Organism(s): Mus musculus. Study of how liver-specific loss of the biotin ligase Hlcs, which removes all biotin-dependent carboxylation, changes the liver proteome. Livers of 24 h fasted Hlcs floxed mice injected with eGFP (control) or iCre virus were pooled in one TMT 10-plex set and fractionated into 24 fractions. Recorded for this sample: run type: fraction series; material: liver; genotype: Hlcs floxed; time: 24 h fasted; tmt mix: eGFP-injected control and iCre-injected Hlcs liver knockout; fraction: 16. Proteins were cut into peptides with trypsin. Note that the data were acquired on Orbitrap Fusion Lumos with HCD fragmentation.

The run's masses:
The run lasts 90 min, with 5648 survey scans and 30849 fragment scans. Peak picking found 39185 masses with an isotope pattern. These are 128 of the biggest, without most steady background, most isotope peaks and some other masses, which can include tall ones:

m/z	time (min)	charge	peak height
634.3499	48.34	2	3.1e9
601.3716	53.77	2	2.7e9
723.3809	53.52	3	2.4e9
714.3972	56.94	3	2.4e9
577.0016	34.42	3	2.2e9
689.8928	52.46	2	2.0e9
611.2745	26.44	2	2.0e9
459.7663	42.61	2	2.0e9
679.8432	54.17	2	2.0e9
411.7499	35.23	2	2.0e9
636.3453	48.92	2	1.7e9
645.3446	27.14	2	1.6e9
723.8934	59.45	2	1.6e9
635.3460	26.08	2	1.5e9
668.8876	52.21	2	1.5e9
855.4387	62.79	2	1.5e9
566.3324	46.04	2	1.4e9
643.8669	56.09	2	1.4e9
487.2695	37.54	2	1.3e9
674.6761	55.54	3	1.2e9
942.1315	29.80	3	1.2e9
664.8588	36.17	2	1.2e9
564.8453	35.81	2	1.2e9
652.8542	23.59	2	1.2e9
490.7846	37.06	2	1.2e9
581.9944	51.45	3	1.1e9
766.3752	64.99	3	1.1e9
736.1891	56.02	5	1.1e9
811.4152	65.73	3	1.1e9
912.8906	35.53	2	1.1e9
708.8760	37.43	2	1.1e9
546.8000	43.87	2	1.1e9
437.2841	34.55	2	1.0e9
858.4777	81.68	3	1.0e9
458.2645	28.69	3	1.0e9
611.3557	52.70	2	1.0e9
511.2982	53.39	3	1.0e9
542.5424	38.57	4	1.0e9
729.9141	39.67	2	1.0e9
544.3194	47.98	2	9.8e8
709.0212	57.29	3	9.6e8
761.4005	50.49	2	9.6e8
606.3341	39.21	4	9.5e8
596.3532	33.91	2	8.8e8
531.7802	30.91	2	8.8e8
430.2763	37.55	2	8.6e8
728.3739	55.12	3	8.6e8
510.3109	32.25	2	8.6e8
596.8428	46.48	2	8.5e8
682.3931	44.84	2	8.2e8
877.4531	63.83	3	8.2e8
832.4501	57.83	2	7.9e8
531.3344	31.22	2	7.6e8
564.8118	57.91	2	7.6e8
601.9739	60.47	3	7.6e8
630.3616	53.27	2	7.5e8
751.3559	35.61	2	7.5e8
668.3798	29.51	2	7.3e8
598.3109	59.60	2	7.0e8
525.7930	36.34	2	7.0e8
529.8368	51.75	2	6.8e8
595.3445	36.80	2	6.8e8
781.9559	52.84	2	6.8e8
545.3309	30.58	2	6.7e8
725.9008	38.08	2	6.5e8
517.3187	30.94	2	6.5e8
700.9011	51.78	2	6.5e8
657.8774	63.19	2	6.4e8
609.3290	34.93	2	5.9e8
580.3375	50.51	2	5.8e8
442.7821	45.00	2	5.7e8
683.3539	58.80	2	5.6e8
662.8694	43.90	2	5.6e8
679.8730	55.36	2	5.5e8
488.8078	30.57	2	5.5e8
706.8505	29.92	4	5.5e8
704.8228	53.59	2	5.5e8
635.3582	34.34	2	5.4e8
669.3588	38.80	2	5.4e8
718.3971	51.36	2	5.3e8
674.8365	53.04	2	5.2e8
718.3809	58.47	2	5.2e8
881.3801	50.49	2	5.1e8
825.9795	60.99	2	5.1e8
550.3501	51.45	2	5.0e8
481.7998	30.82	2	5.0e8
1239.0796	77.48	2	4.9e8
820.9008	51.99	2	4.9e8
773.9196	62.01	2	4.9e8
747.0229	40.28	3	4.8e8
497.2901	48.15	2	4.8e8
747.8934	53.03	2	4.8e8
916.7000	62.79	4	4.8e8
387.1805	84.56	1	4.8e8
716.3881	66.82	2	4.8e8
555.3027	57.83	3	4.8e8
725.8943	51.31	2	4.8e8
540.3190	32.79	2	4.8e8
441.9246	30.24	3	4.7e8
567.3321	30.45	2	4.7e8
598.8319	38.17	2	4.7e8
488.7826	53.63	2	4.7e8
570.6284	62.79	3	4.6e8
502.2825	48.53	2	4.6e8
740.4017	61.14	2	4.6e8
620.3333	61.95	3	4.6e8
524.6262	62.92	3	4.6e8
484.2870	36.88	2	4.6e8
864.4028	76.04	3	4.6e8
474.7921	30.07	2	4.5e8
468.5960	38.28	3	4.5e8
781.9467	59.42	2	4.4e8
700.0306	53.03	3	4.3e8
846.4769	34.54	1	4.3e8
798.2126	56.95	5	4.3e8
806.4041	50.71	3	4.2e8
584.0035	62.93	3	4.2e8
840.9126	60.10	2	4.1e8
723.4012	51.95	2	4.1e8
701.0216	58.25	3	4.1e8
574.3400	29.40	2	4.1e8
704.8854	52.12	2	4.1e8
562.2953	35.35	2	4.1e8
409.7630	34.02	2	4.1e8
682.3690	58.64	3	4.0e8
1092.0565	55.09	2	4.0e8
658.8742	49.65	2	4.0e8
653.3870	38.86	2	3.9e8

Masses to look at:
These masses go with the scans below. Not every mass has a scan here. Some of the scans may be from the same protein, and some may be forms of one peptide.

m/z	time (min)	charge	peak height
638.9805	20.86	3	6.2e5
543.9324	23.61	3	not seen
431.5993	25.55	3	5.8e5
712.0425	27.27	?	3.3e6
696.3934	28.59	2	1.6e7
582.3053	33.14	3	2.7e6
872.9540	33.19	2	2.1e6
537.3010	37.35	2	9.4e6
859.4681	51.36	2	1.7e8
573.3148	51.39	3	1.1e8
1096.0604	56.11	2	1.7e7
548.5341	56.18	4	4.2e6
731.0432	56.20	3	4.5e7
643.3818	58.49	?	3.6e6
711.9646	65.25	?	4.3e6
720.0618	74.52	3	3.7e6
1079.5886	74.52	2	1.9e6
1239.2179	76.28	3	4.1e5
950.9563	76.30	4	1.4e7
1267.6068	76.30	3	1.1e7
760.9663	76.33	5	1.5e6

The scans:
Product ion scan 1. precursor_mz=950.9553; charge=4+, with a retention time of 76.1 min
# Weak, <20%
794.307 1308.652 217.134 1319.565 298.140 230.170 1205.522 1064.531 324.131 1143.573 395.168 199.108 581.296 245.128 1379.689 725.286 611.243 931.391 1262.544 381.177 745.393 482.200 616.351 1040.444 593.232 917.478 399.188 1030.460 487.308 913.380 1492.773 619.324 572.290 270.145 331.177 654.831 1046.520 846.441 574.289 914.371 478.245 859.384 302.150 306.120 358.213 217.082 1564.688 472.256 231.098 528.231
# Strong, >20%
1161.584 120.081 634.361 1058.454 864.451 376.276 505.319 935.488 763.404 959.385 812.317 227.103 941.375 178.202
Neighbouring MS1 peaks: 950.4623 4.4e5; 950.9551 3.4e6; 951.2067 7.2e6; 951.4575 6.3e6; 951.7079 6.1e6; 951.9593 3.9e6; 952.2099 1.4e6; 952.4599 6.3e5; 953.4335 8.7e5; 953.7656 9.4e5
Proposed sequence: ADHASENSFVFGGPFLTDESSLLAFPEATEEEK[TMT6plex] (firm)
From: Carboxylesterase 3B (Ces3b, Q8VCU1)
Fragment annotation: 120.081: immonium F; 199.108: int(PE-CO); 217.082: int(SE); 217.134: int(PF-CO); 227.103: int(PE); 230.170: cleaved tag; 231.098: int(TE); 245.128: int(PF); 298.140: int(PEA); 302.150: int(GPF); 324.131: b3; 358.213: int(PFL); 376.276: y1; 395.168: b4; 399.188: int(PEAT); 482.200: b5; 487.308: y2-H2O; 505.319: y2; 528.231: int(PEATE); 572.290: y8-H2O^2; 574.289: int(PFLTD); 581.296: y8^2; 593.232: b6-H2O; 611.243: b6; 616.351: y3-H2O; 634.361: y3; 654.831: y9^2; 725.286: b7; 745.393: y4-H2O; 763.404: y4; 794.307: b8-H2O; 812.317: b8; 846.441: y5-H2O; 864.451: y5; 917.478: y6-H2O; 931.391: a9; 935.488: y6; 941.375: b9-H2O; 959.385: b9; 1030.460: a10; 1040.444: b10-H2O; 1046.520: y7-H2O; 1058.454: b10; 1064.531: y7; 1143.573: y8-H2O; 1161.584: y8; 1205.522: b11; 1262.544: b12; 1308.652: y9; 1319.565: b13; 1379.689: y10; 1492.773: y11

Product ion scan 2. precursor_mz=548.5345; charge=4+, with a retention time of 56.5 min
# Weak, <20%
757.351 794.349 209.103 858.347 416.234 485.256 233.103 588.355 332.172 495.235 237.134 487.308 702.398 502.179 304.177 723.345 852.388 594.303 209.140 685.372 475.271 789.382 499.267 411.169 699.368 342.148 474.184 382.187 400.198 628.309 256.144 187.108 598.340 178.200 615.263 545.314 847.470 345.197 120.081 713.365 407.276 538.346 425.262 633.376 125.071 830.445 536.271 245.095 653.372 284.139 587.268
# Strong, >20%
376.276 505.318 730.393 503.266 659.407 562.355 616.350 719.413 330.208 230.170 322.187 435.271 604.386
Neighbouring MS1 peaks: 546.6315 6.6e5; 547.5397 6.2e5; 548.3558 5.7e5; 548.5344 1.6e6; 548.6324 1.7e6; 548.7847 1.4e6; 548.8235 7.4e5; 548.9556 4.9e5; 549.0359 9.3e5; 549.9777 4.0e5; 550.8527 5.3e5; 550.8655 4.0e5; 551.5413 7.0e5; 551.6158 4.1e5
Proposed sequence: [TMT6plex]-DASINPPM[Oxidation]C[Carbamidomethyl]LQDVEK[TMT6plex] (firm)
From: Carboxylesterase 3B (Ces3b, Q8VCU1)
Fragment annotation: 230.170: cleaved tag; 245.095: int(PM[Oxidation]); 342.148: int(PPM[Oxidation]); 345.197: b1; 376.276: y1; 416.234: b2; 475.271: a3; 485.256: b3-H2O; 487.308: y2-H2O; 502.179: int(PPM[Oxidation]C[Carbamidomethyl]); 503.266: b3; 505.318: y2; 588.355: a4; 598.340: b4-H2O; 604.386: y3; 615.263: int(PPM[Oxidation]C[Carbamidomethyl]L); 616.350: b4; 702.398: a5; 713.365: b5-NH3; 719.413: y4; 730.393: b5; 830.445: y5-NH3; 847.470: y5

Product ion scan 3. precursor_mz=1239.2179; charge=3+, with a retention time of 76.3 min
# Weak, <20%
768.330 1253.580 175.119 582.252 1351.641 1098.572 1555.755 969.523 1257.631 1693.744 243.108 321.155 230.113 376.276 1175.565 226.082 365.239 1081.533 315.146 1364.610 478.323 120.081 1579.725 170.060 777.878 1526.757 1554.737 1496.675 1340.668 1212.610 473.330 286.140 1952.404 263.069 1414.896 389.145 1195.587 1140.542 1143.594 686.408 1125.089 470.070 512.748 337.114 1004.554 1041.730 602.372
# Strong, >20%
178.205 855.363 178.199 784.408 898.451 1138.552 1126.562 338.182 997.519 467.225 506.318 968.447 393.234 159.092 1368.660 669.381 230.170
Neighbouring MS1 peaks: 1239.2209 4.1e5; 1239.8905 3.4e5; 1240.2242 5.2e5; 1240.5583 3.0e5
Proposed sequence: [TMT6plex]-YIYDNVENQWQEFDM[Oxidation]NQDGLISWDEYR (firm)
From: Calumenin (Calu, Q6XLQ8)
Fragment annotation: 120.081: immonium F; 159.092: immonium W; 175.119: y1; 230.170: cleaved tag; 243.108: int(NQ); 263.069: int(DM[Oxidation]); 286.140: int(DGL); 315.146: int(QW); 321.155: y2-NH3; 338.182: y2; 365.239: a1; 389.145: int(SWD); 393.234: b1; 467.225: y3; 478.323: a2; 506.318: b2; 582.252: y4; 669.381: b3; 768.330: y5; 784.408: b4; 855.363: y6; 898.451: b5; 968.447: y7; 969.523: a6; 997.519: b6; 1081.533: y8; 1098.572: a7; 1126.562: b7; 1138.552: y9; 1253.580: y10; 1340.668: a9; 1351.641: b9-NH3; 1364.610: y11-NH3; 1368.660: b9; 1526.757: a10; 1554.737: b10; 1693.744: y14-CH4SO

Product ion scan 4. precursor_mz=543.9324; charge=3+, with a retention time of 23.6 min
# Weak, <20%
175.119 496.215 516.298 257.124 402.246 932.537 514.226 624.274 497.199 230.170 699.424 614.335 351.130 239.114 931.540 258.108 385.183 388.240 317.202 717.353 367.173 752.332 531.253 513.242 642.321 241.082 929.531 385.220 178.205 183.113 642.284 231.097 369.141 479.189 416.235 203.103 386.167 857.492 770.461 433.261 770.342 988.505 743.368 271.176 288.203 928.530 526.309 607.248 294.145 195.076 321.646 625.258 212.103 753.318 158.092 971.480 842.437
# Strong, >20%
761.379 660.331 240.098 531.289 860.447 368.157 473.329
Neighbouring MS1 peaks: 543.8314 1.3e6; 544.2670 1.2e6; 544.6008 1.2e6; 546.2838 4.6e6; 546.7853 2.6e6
Proposed sequence: QQQEQQVTEENLR (firm)
From: Plasmalemma vesicle-associated protein (Plvap, Q91VC4)
Fragment annotation: 158.092: y1-NH3; 175.119: y1; 203.103: int(TE-CO); 231.097: int(TE); 239.114: b2-H2O; 240.098: b2-NH3; 257.124: b2; 258.108: int(QE); 271.176: y2-NH3; 288.203: y2; 367.173: b3-H2O; 368.157: b3-NH3; 385.183: b3; 385.220: y3-NH3; 386.167: int(QQE); 402.246: y3; 496.215: b4-H2O; 497.199: b4-NH3; 514.226: b4; 531.289: y4; 624.274: b5-H2O; 625.258: b5-NH3; 642.284: b5; 642.321: y5-H2O; 660.331: y5; 743.368: y6-H2O; 752.332: b6-H2O; 753.318: b6-NH3; 761.379: y6; 770.342: b6; 842.437: y7-H2O; 860.447: y7; 971.480: y8-NH3; 988.505: y8

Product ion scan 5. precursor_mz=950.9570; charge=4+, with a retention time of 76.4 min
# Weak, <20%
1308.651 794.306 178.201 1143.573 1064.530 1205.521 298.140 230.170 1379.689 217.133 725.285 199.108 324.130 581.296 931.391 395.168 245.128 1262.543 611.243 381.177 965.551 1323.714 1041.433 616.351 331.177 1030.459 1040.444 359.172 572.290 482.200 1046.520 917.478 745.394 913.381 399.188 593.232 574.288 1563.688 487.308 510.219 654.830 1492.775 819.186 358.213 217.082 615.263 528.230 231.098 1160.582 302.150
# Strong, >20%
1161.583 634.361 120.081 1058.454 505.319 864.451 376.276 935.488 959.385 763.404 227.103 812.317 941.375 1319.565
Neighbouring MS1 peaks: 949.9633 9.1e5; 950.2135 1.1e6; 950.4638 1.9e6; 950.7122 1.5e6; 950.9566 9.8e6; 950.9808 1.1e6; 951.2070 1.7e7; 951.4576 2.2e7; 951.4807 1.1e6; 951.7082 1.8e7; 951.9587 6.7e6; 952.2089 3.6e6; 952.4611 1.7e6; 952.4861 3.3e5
Same precursor as scan 1 and at about the same time. Recurring here: that scan's y6, y7, y8, y8^2, y9, y9^2, y10 and y11.
Proposed sequence: ADHASENSFVFGGPFLTDESSLLAFPEATEEEK[TMT6plex] (firm)
From: Carboxylesterase 3B (Ces3b, Q8VCU1)
Fragment annotation: 120.081: immonium F; 199.108: int(PE-CO); 217.082: int(SE); 217.133: int(PF-CO); 227.103: int(PE); 230.170: cleaved tag; 231.098: int(TE); 245.128: int(PF); 298.140: int(PEA); 302.150: int(GPF); 324.130: b3; 358.213: int(PFL); 359.172: int(FGGP); 376.276: y1; 395.168: b4; 399.188: int(PEAT); 482.200: b5; 487.308: y2-H2O; 505.319: y2; 528.230: int(PEATE); 572.290: y8-H2O^2; 574.288: int(PFLTD); 581.296: y8^2; 593.232: b6-H2O; 611.243: b6; 616.351: y3-H2O; 634.361: y3; 654.830: y9^2; 725.285: b7; 745.394: y4-H2O; 763.404: y4; 794.306: b8-H2O; 812.317: b8; 864.451: y5; 917.478: y6-H2O; 931.391: a9; 935.488: y6; 941.375: b9-H2O; 959.385: b9; 1030.459: a10; 1040.444: b10-H2O; 1041.433: b10-NH3; 1046.520: y7-H2O; 1058.454: b10; 1064.530: y7; 1143.573: y8-H2O; 1161.583: y8; 1205.521: b11; 1262.543: b12; 1308.651: y9; 1319.565: b13; 1379.689: y10; 1492.775: y11; 1563.688: b15

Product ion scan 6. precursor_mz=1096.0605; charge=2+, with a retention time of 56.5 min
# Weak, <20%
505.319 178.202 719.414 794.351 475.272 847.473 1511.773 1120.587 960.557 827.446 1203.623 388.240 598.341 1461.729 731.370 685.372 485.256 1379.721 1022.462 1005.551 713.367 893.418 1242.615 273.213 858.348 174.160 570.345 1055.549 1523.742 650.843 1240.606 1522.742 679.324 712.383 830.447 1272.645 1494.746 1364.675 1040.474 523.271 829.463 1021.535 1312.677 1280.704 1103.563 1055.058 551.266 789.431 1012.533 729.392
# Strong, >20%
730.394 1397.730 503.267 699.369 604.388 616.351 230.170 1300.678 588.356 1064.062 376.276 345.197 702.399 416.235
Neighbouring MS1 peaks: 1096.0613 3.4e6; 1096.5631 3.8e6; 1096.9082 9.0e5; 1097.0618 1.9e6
The same neutral mass as scan 2, at another charge and at about the same time. The peaks in common include that scan's b3, b4, b5, y1, y2, y3, y4 and y5.
Proposed sequence: [TMT6plex]-DASINPPM[Oxidation]C[Carbamidomethyl]LQDVEK[TMT6plex] (firm)
From: Carboxylesterase 3B (Ces3b, Q8VCU1)
Fragment annotation: 230.170: cleaved tag; 345.197: b1; 376.276: y1; 388.240: a2; 416.235: b2; 475.272: a3; 485.256: b3-H2O; 503.267: b3; 505.319: y2; 588.356: a4; 598.341: b4-H2O; 604.388: y3; 616.351: b4; 699.369: y10-CH4SO^2; 702.399: a5; 712.383: b5-H2O; 713.367: b5-NH3; 719.414: y4; 730.394: b5; 731.370: y10^2; 827.446: b6; 829.463: y5-H2O; 830.447: y5-NH3; 847.473: y5; 960.557: y6; 1064.062: precursor-CH4SO^2; 1103.563: y7-NH3; 1120.587: y7; 1203.623: y8-CH4SO; 1300.678: y9-CH4SO; 1364.675: y9; 1397.730: y10-CH4SO; 1461.729: y10; 1511.773: y11-CH4SO; 1523.742: b12-CH4SO

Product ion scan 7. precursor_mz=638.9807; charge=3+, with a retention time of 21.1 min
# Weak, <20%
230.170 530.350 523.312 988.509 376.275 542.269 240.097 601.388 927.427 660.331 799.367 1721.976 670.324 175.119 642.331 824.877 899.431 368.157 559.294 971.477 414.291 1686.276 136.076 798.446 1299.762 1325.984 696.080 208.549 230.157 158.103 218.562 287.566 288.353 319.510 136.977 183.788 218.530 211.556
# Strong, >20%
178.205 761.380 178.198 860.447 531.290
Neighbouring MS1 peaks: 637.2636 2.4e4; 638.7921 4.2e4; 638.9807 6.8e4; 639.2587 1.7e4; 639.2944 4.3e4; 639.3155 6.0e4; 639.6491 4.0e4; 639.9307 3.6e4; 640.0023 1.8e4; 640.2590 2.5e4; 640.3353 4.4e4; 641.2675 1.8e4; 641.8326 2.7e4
Compared with scan 4, the neutral mass is about 285.14 Da heavier. Recurring here: that scan's y1, y4, y5, y6, y7 and y8. Shifted by that mass: scan 4's b2 to 542.269 (b4 here), b3 to 670.324 (b5 here), b4 to 799.367 (b6 here), b5 to 927.427 (b7 here).
Proposed sequence: ERQQQEQQVTEENLR (firm)
From: Plasmalemma vesicle-associated protein (Plvap, Q91VC4)
Fragment annotation: 175.119: y1; 531.290: y4; 542.269: b4; 642.331: a5; 660.331: y5; 670.324: b5; 761.380: y6; 799.367: b6; 860.447: y7; 899.431: a7; 927.427: b7; 971.477: y8-NH3; 988.509: y8

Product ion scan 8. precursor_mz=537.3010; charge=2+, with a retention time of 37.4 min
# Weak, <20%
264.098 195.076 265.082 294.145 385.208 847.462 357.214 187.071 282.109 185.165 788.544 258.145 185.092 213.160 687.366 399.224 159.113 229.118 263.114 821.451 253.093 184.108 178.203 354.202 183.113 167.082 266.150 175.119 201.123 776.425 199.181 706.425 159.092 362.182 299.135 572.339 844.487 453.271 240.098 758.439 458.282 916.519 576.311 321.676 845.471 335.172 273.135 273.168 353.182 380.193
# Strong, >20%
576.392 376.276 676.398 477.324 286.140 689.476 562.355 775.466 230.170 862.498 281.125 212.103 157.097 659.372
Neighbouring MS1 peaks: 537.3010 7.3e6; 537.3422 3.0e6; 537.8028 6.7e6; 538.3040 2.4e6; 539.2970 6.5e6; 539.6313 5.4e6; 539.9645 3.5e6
Proposed sequence: NPSVNWK[TMT6plex] (firm)
From: Exportin-2 (Cse1l, Q9ERK4)
Fragment annotation: 159.092: immonium W; 184.108: a2; 195.076: b2-NH3; 212.103: b2; 230.170: cleaved tag; 281.125: b3-H2O; 282.109: b3-NH3; 299.135: b3; 376.276: y1; 380.193: b4-H2O; 562.355: y2; 659.372: y3-NH3; 676.398: y3; 758.439: y4-NH3; 775.466: y4; 844.487: y5-H2O; 845.471: y5-NH3; 862.498: y5

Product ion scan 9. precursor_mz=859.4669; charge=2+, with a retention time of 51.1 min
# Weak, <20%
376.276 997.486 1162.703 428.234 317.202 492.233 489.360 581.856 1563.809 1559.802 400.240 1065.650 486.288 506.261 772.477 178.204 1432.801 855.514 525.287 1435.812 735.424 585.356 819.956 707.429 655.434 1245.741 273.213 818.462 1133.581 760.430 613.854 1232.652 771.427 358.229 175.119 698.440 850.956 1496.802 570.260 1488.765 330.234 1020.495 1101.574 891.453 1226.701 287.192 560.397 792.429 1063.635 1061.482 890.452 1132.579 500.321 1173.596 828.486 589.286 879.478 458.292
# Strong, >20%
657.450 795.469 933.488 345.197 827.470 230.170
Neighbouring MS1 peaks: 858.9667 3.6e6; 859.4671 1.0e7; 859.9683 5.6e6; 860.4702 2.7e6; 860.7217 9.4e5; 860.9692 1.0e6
Proposed sequence: [TMT6plex]-DM[Oxidation]PPLM[Oxidation]DPALK[TMT6plex] (firm)
From: Glutathione S-transferase theta-3 (Gstt3, Q99L20)
Fragment annotation: 230.170: cleaved tag; 317.202: a1; 345.197: b1; 376.276: y1; 428.234: b2-CH4SO; 489.360: y2; 492.233: b2; 525.287: b3-CH4SO; 560.397: y3; 570.260: int(PPLM[Oxidation]D); 581.856: y9-CH4SO^2; 589.286: b3; 613.854: y9^2; 657.450: y4; 735.424: b5-CH4SO; 772.477: y5; 827.470: precursor-CH4SO^2; 850.956: precursor-NH3^2; 855.514: y6-CH4SO; 997.486: b7-CH4SO; 1061.482: b7; 1065.650: y8-CH4SO; 1162.703: y9-CH4SO; 1226.701: y9
Probable co-eluting peptide: [TMT6plex]-GAQVIENC[Carbamidomethyl]AVTGIR, charge 2, m/z 858.97; its peaks: 175.119: y1; 358.229: b2; 486.288: b3; 585.356: b4; 698.440: b5; 890.452: y8; 1132.579: y10

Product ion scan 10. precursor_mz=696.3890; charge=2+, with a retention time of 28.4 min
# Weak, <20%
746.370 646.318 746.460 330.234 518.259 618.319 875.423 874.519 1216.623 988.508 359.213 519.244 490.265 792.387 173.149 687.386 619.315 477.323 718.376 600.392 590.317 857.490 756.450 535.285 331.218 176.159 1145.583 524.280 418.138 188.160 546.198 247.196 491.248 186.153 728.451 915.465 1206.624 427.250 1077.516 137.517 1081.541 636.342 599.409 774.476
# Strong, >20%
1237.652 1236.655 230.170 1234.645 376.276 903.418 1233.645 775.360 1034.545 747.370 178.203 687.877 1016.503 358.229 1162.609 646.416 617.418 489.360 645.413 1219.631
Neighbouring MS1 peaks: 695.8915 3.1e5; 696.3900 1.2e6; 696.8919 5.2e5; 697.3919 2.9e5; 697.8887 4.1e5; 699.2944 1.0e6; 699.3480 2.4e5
Proposed sequence: [TMT6plex]-QC[Carbamidomethyl]QEQLK[TMT6plex] (firm)
From: Plasmalemma vesicle-associated protein (Plvap, Q91VC4)
Fragment annotation: 230.170: cleaved tag; 330.234: a1; 358.229: b1; 376.276: y1; 418.138: int(C[Carbamidomethyl]QE); 489.360: y2; 490.265: a2; 518.259: b2; 546.198: int(C[Carbamidomethyl]QEQ); 599.409: y3-H2O; 600.392: y3-NH3; 617.418: y3; 618.319: a3; 646.318: b3; 687.386: precursor-H2O^2; 687.877: precursor-NH3^2; 728.451: y4-H2O; 746.460: y4; 747.370: a4; 775.360: b4; 857.490: y5-NH3; 874.519: y5; 875.423: a5; 903.418: b5; 988.508: a6; 1016.503: b6; 1034.545: y6

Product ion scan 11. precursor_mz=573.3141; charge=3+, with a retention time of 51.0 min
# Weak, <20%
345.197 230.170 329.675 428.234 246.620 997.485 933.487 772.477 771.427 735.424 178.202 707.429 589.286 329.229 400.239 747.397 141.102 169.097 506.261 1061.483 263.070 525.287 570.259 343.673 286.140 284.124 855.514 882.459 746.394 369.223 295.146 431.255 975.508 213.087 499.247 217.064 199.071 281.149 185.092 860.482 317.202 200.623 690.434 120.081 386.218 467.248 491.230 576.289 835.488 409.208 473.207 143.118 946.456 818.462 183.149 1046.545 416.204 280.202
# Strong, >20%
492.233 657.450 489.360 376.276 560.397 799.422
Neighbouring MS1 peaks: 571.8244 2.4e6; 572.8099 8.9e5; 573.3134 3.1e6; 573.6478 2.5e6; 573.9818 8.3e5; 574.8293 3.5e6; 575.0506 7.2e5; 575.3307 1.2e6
Same neutral mass as scan 9, at another charge and at about the same time. Shared peaks include scan 9's b2, b3, b7, y1, y2, y3, y4 and y5.
Proposed sequence: [TMT6plex]-DM[Oxidation]PPLM[Oxidation]DPALK[TMT6plex] (firm)
From: Glutathione S-transferase theta-3 (Gstt3, Q99L20)
Fragment annotation: 141.102: int(PA-CO); 169.097: int(PA); 185.092: int(DP-CO); 213.087: int(DP); 230.170: cleaved tag; 263.070: int(M[Oxidation]D); 284.124: int(DPA); 317.202: a1; 329.229: y4^2; 345.197: b1; 376.276: y1; 428.234: b2-CH4SO; 473.207: int(PLM[Oxidation]D); 489.360: y2; 492.233: b2; 525.287: b3-CH4SO; 560.397: y3; 570.259: int(PPLM[Oxidation]D); 589.286: b3; 657.450: y4; 735.424: b5-CH4SO; 771.427: a5; 772.477: y5; 799.422: b5; 855.514: y6-CH4SO; 882.459: b6-CH4SO; 946.456: b6; 997.485: b7-CH4SO; 1061.483: b7

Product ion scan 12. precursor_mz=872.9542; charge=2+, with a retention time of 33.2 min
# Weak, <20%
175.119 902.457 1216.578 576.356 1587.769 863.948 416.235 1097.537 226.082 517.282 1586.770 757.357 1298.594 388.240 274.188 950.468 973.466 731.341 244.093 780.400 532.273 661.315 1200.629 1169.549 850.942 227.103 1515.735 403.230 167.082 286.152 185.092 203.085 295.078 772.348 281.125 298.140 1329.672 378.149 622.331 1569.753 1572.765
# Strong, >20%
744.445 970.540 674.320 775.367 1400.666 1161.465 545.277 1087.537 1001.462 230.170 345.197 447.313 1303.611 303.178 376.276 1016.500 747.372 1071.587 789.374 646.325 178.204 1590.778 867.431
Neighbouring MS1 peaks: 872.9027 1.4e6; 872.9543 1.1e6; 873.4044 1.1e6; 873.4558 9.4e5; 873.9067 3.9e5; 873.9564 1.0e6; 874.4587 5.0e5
Proposed sequence: [TMT6plex]-DAEETPEPAEAK[TMT6plex] (firm)
From: Serine/threonine-protein phosphatase 6 regulatory subunit 3 (Ppp6r3, Q922D4)
Fragment annotation: 227.103: int(PE); 230.170: cleaved tag; 298.140: int(EPA); 345.197: b1; 376.276: y1; 388.240: a2; 416.235: b2; 447.313: y2; 517.282: a3; 545.277: b3; 576.356: y3; 646.325: a4; 674.320: b4; 744.445: y5; 747.372: a5; 757.357: b5-H2O; 775.367: b5; 863.948: precursor-H2O^2; 970.540: y7; 973.466: a7; 1001.462: b7; 1071.587: y8; 1169.549: b9; 1200.629: y9; 1298.594: b10; 1329.672: y10

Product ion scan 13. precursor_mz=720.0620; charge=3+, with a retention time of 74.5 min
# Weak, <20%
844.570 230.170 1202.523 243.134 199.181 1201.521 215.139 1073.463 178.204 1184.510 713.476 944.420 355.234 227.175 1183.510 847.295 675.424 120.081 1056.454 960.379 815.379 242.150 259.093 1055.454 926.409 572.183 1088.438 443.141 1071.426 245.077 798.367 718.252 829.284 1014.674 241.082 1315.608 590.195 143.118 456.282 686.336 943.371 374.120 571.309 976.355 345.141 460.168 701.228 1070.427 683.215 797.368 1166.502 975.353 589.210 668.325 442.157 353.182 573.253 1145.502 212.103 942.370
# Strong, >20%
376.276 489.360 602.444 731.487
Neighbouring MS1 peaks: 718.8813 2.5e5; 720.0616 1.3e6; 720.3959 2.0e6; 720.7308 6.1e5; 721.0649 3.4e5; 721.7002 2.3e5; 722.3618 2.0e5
Proposed sequence: LLQTDDEEEAGLLELLK[TMT6plex] (firm)
From: Exportin-2 (Cse1l, Q9ERK4)
Fragment annotation: 199.181: a2; 215.139: int(LE-CO); 227.175: b2; 230.170: cleaved tag; 241.082: int(EE-H2O); 242.150: int(LQ); 243.134: int(LE); 245.077: int(DE); 259.093: int(EE); 345.141: int(QTD); 355.234: b3; 374.120: int(DEE); 376.276: y1; 456.282: b4; 460.168: int(QTDD); 489.360: y2; 571.309: b5; 602.444: y3; 668.325: b6-H2O; 686.336: b6; 713.476: y4-H2O; 731.487: y4; 797.368: b7-H2O; 815.379: b7; 844.570: y5; 926.409: b8-H2O; 944.420: b8; 1014.674: y7; 1055.454: b9-H2O; 1056.454: b9-H2O iso1; 1073.463: b9; 1183.510: b11-H2O; 1184.510: b11-H2O iso1; 1201.521: b11

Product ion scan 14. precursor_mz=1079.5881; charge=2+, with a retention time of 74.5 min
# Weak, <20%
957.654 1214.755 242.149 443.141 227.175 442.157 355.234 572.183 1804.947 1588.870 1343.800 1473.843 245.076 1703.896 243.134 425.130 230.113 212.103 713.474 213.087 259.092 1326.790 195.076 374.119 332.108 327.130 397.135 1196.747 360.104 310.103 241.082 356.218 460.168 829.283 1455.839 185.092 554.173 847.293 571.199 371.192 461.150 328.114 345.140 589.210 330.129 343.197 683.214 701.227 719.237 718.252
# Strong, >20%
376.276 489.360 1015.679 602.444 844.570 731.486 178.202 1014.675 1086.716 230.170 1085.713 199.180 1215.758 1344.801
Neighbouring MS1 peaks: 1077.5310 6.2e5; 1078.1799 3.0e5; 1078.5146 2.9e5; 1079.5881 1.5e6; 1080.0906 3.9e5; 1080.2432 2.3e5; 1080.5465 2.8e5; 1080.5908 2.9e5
The same neutral mass as scan 13, in a different charge state and at about the same time. The peaks in common include that scan's b2, b3, y1, y2, y3, y4, y5 and y7.
Proposed sequence: LLQTDDEEEAGLLELLK[TMT6plex] (firm)
From: Exportin-2 (Cse1l, Q9ERK4)
Fragment annotation: 199.180: a2; 212.103: int(QT-H2O); 227.175: b2; 230.113: int(QT); 230.170: cleaved tag; 241.082: int(EE-H2O); 242.149: int(LQ); 243.134: int(LE); 245.076: int(DE); 259.092: int(EE); 327.130: int(QTD-H2O); 330.129: int(EEA); 332.108: int(TDD); 343.197: int(LQT); 345.140: int(QTD); 355.234: b3; 356.218: int(LLE); 360.104: int(DDE); 371.192: int(EAGL); 374.119: int(DEE); 376.276: y1; 460.168: int(QTDD); 461.150: int(TDDE); 489.360: y2; 602.444: y3; 713.474: y4-H2O; 731.486: y4; 844.570: y5; 957.654: y6; 1014.675: y7; 1015.679: y7 iso1; 1085.713: y8; 1086.716: y8 iso1; 1196.747: y9-H2O; 1214.755: y9; 1215.758: y9 iso1; 1343.800: y10

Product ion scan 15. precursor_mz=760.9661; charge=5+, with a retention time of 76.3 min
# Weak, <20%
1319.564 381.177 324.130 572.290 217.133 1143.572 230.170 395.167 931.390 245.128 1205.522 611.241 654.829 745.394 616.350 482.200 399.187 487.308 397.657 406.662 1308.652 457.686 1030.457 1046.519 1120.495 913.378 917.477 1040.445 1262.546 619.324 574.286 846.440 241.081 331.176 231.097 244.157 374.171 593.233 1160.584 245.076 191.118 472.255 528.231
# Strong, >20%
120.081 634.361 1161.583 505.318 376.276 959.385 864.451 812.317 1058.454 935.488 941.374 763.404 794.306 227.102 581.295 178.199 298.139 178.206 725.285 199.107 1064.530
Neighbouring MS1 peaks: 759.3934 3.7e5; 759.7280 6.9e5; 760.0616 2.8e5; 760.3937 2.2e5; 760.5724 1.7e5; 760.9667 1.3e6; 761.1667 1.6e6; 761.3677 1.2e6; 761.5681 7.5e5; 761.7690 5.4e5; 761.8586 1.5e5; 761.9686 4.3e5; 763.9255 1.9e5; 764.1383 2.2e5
The same neutral mass as scan 1, in a different charge state and at about the same time. The peaks in common include that scan's y4, y5, y6, y7, y8, y8^2, y9 and y9^2.
Proposed sequence: ADHASENSFVFGGPFLTDESSLLAFPEATEEEK[TMT6plex] (firm)
From: Carboxylesterase 3B (Ces3b, Q8VCU1)
Fragment annotation: 120.081: immonium F; 199.107: int(PE-CO); 217.133: int(PF-CO); 227.102: int(PE); 230.170: cleaved tag; 231.097: int(TE); 244.157: y2-H2O^2; 245.076: int(DE); 245.128: int(PF); 298.139: int(PEA); 324.130: b3; 374.171: int(FPE); 376.276: y1; 395.167: b4; 397.657: b8-H2O^2; 399.187: int(PEAT); 406.662: b8^2; 482.200: b5; 487.308: y2-H2O; 505.318: y2; 528.231: int(PEATE); 572.290: y8-H2O^2; 574.286: int(PFLTD); 581.295: y8^2; 593.233: b6-H2O; 611.241: b6; 616.350: y3-H2O; 634.361: y3; 654.829: y9^2; 725.285: b7; 745.394: y4-H2O; 763.404: y4; 794.306: b8-H2O; 812.317: b8; 846.440: y5-H2O; 864.451: y5; 917.477: y6-H2O; 931.390: a9; 935.488: y6; 941.374: b9-H2O; 959.385: b9; 1030.457: a10; 1040.445: b10-H2O; 1046.519: y7-H2O; 1058.454: b10; 1064.530: y7; 1143.572: y8-H2O; 1161.583: y8; 1205.522: b11; 1262.546: b12; 1308.652: y9; 1319.564: b13

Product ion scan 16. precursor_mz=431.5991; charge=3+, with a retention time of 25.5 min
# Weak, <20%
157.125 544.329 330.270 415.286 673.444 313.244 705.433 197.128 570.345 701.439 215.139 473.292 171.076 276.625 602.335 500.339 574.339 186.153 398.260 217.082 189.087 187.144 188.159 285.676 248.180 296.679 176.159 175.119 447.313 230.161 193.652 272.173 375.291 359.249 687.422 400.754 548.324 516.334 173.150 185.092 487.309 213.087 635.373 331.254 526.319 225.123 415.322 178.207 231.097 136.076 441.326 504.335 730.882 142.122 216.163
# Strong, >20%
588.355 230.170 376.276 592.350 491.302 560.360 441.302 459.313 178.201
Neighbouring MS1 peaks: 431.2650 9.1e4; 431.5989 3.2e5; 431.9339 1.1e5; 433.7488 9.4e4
Proposed sequence: K[TMT6plex]TEITDK[TMT6plex] (fair)
From: RuvB-like 1 (Ruvbl1, P60122), if the peptide is right
Fragment annotation: 187.144: int(IT-CO); 189.087: int(TD-CO); 197.128: int(IT-H2O); 213.087: int(TE-H2O); 215.139: int(IT); 217.082: int(TD); 230.161: b2^2; 230.170: cleaved tag; 231.097: int(TE); 285.676: b3-H2O^2; 296.679: y3^2; 330.270: a1; 359.249: y1-NH3; 376.276: y1; 441.302: b2-H2O; 459.313: b2; 473.292: y2-H2O; 491.302: y2; 560.360: a3; 570.345: b3-H2O; 574.339: y3-H2O; 588.355: b3; 592.350: y3; 673.444: a4; 687.422: y4-H2O; 701.439: b4; 705.433: y4

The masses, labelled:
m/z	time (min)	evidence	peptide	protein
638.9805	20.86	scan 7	ERQQQEQQVTEENLR	Plvap
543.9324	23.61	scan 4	QQQEQQVTEENLR	Plvap
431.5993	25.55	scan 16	K[TMT6plex]TEITDK[TMT6plex] (uncertain)	Ruvbl1, if the peptide is right
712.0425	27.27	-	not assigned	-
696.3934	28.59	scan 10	[TMT6plex]-QC[Carbamidomethyl]QEQLK[TMT6plex]	Plvap
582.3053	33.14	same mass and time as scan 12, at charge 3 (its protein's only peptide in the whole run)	[TMT6plex]-DAEETPEPAEAK[TMT6plex]	Ppp6r3 (rests on one peptide)
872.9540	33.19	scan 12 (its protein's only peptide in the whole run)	[TMT6plex]-DAEETPEPAEAK[TMT6plex]	Ppp6r3 (rests on one peptide)
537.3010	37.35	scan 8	NPSVNWK[TMT6plex]	Cse1l
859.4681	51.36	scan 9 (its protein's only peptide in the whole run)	[TMT6plex]-DM[Oxidation]PPLM[Oxidation]DPALK[TMT6plex]	Gstt3 (rests on one peptide)
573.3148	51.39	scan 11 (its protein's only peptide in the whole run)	[TMT6plex]-DM[Oxidation]PPLM[Oxidation]DPALK[TMT6plex]	Gstt3 (rests on one peptide)
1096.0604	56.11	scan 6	[TMT6plex]-DASINPPM[Oxidation]C[Carbamidomethyl]LQDVEK[TMT6plex]	Ces3b
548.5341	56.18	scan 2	[TMT6plex]-DASINPPM[Oxidation]C[Carbamidomethyl]LQDVEK[TMT6plex]	Ces3b
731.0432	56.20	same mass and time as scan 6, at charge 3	[TMT6plex]-DASINPPM[Oxidation]C[Carbamidomethyl]LQDVEK[TMT6plex]	Ces3b
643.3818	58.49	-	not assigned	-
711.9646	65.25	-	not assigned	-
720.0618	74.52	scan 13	LLQTDDEEEAGLLELLK[TMT6plex]	Cse1l
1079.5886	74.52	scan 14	LLQTDDEEEAGLLELLK[TMT6plex]	Cse1l
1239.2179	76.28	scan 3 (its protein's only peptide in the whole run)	[TMT6plex]-YIYDNVENQWQEFDM[Oxidation]NQDGLISWDEYR	Calu (rests on one peptide)
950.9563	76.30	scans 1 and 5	ADHASENSFVFGGPFLTDESSLLAFPEATEEEK[TMT6plex]	Ces3b
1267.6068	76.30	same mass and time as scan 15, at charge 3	ADHASENSFVFGGPFLTDESSLLAFPEATEEEK[TMT6plex]	Ces3b
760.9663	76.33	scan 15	ADHASENSFVFGGPFLTDESSLLAFPEATEEEK[TMT6plex]	Ces3b

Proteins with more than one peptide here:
- Scans 1, 2, 5, 6 and 15: 2 peptides of Carboxylesterase 3B (Ces3b, Q8VCU1). These scans cover residues 92-106 and 458-490 of its 571 residues.
- Scans 4, 7 and 10: 3 peptides of Plasmalemma vesicle-associated protein (Plvap, Q91VC4). These scans cover residues 141-147 and 204-218 of its 438 residues.
- Scans 8, 13 and 14: 2 peptides of Exportin-2 (Cse1l, Q9ERK4). These scans cover residues 252-268 and 419-425 of its 971 residues.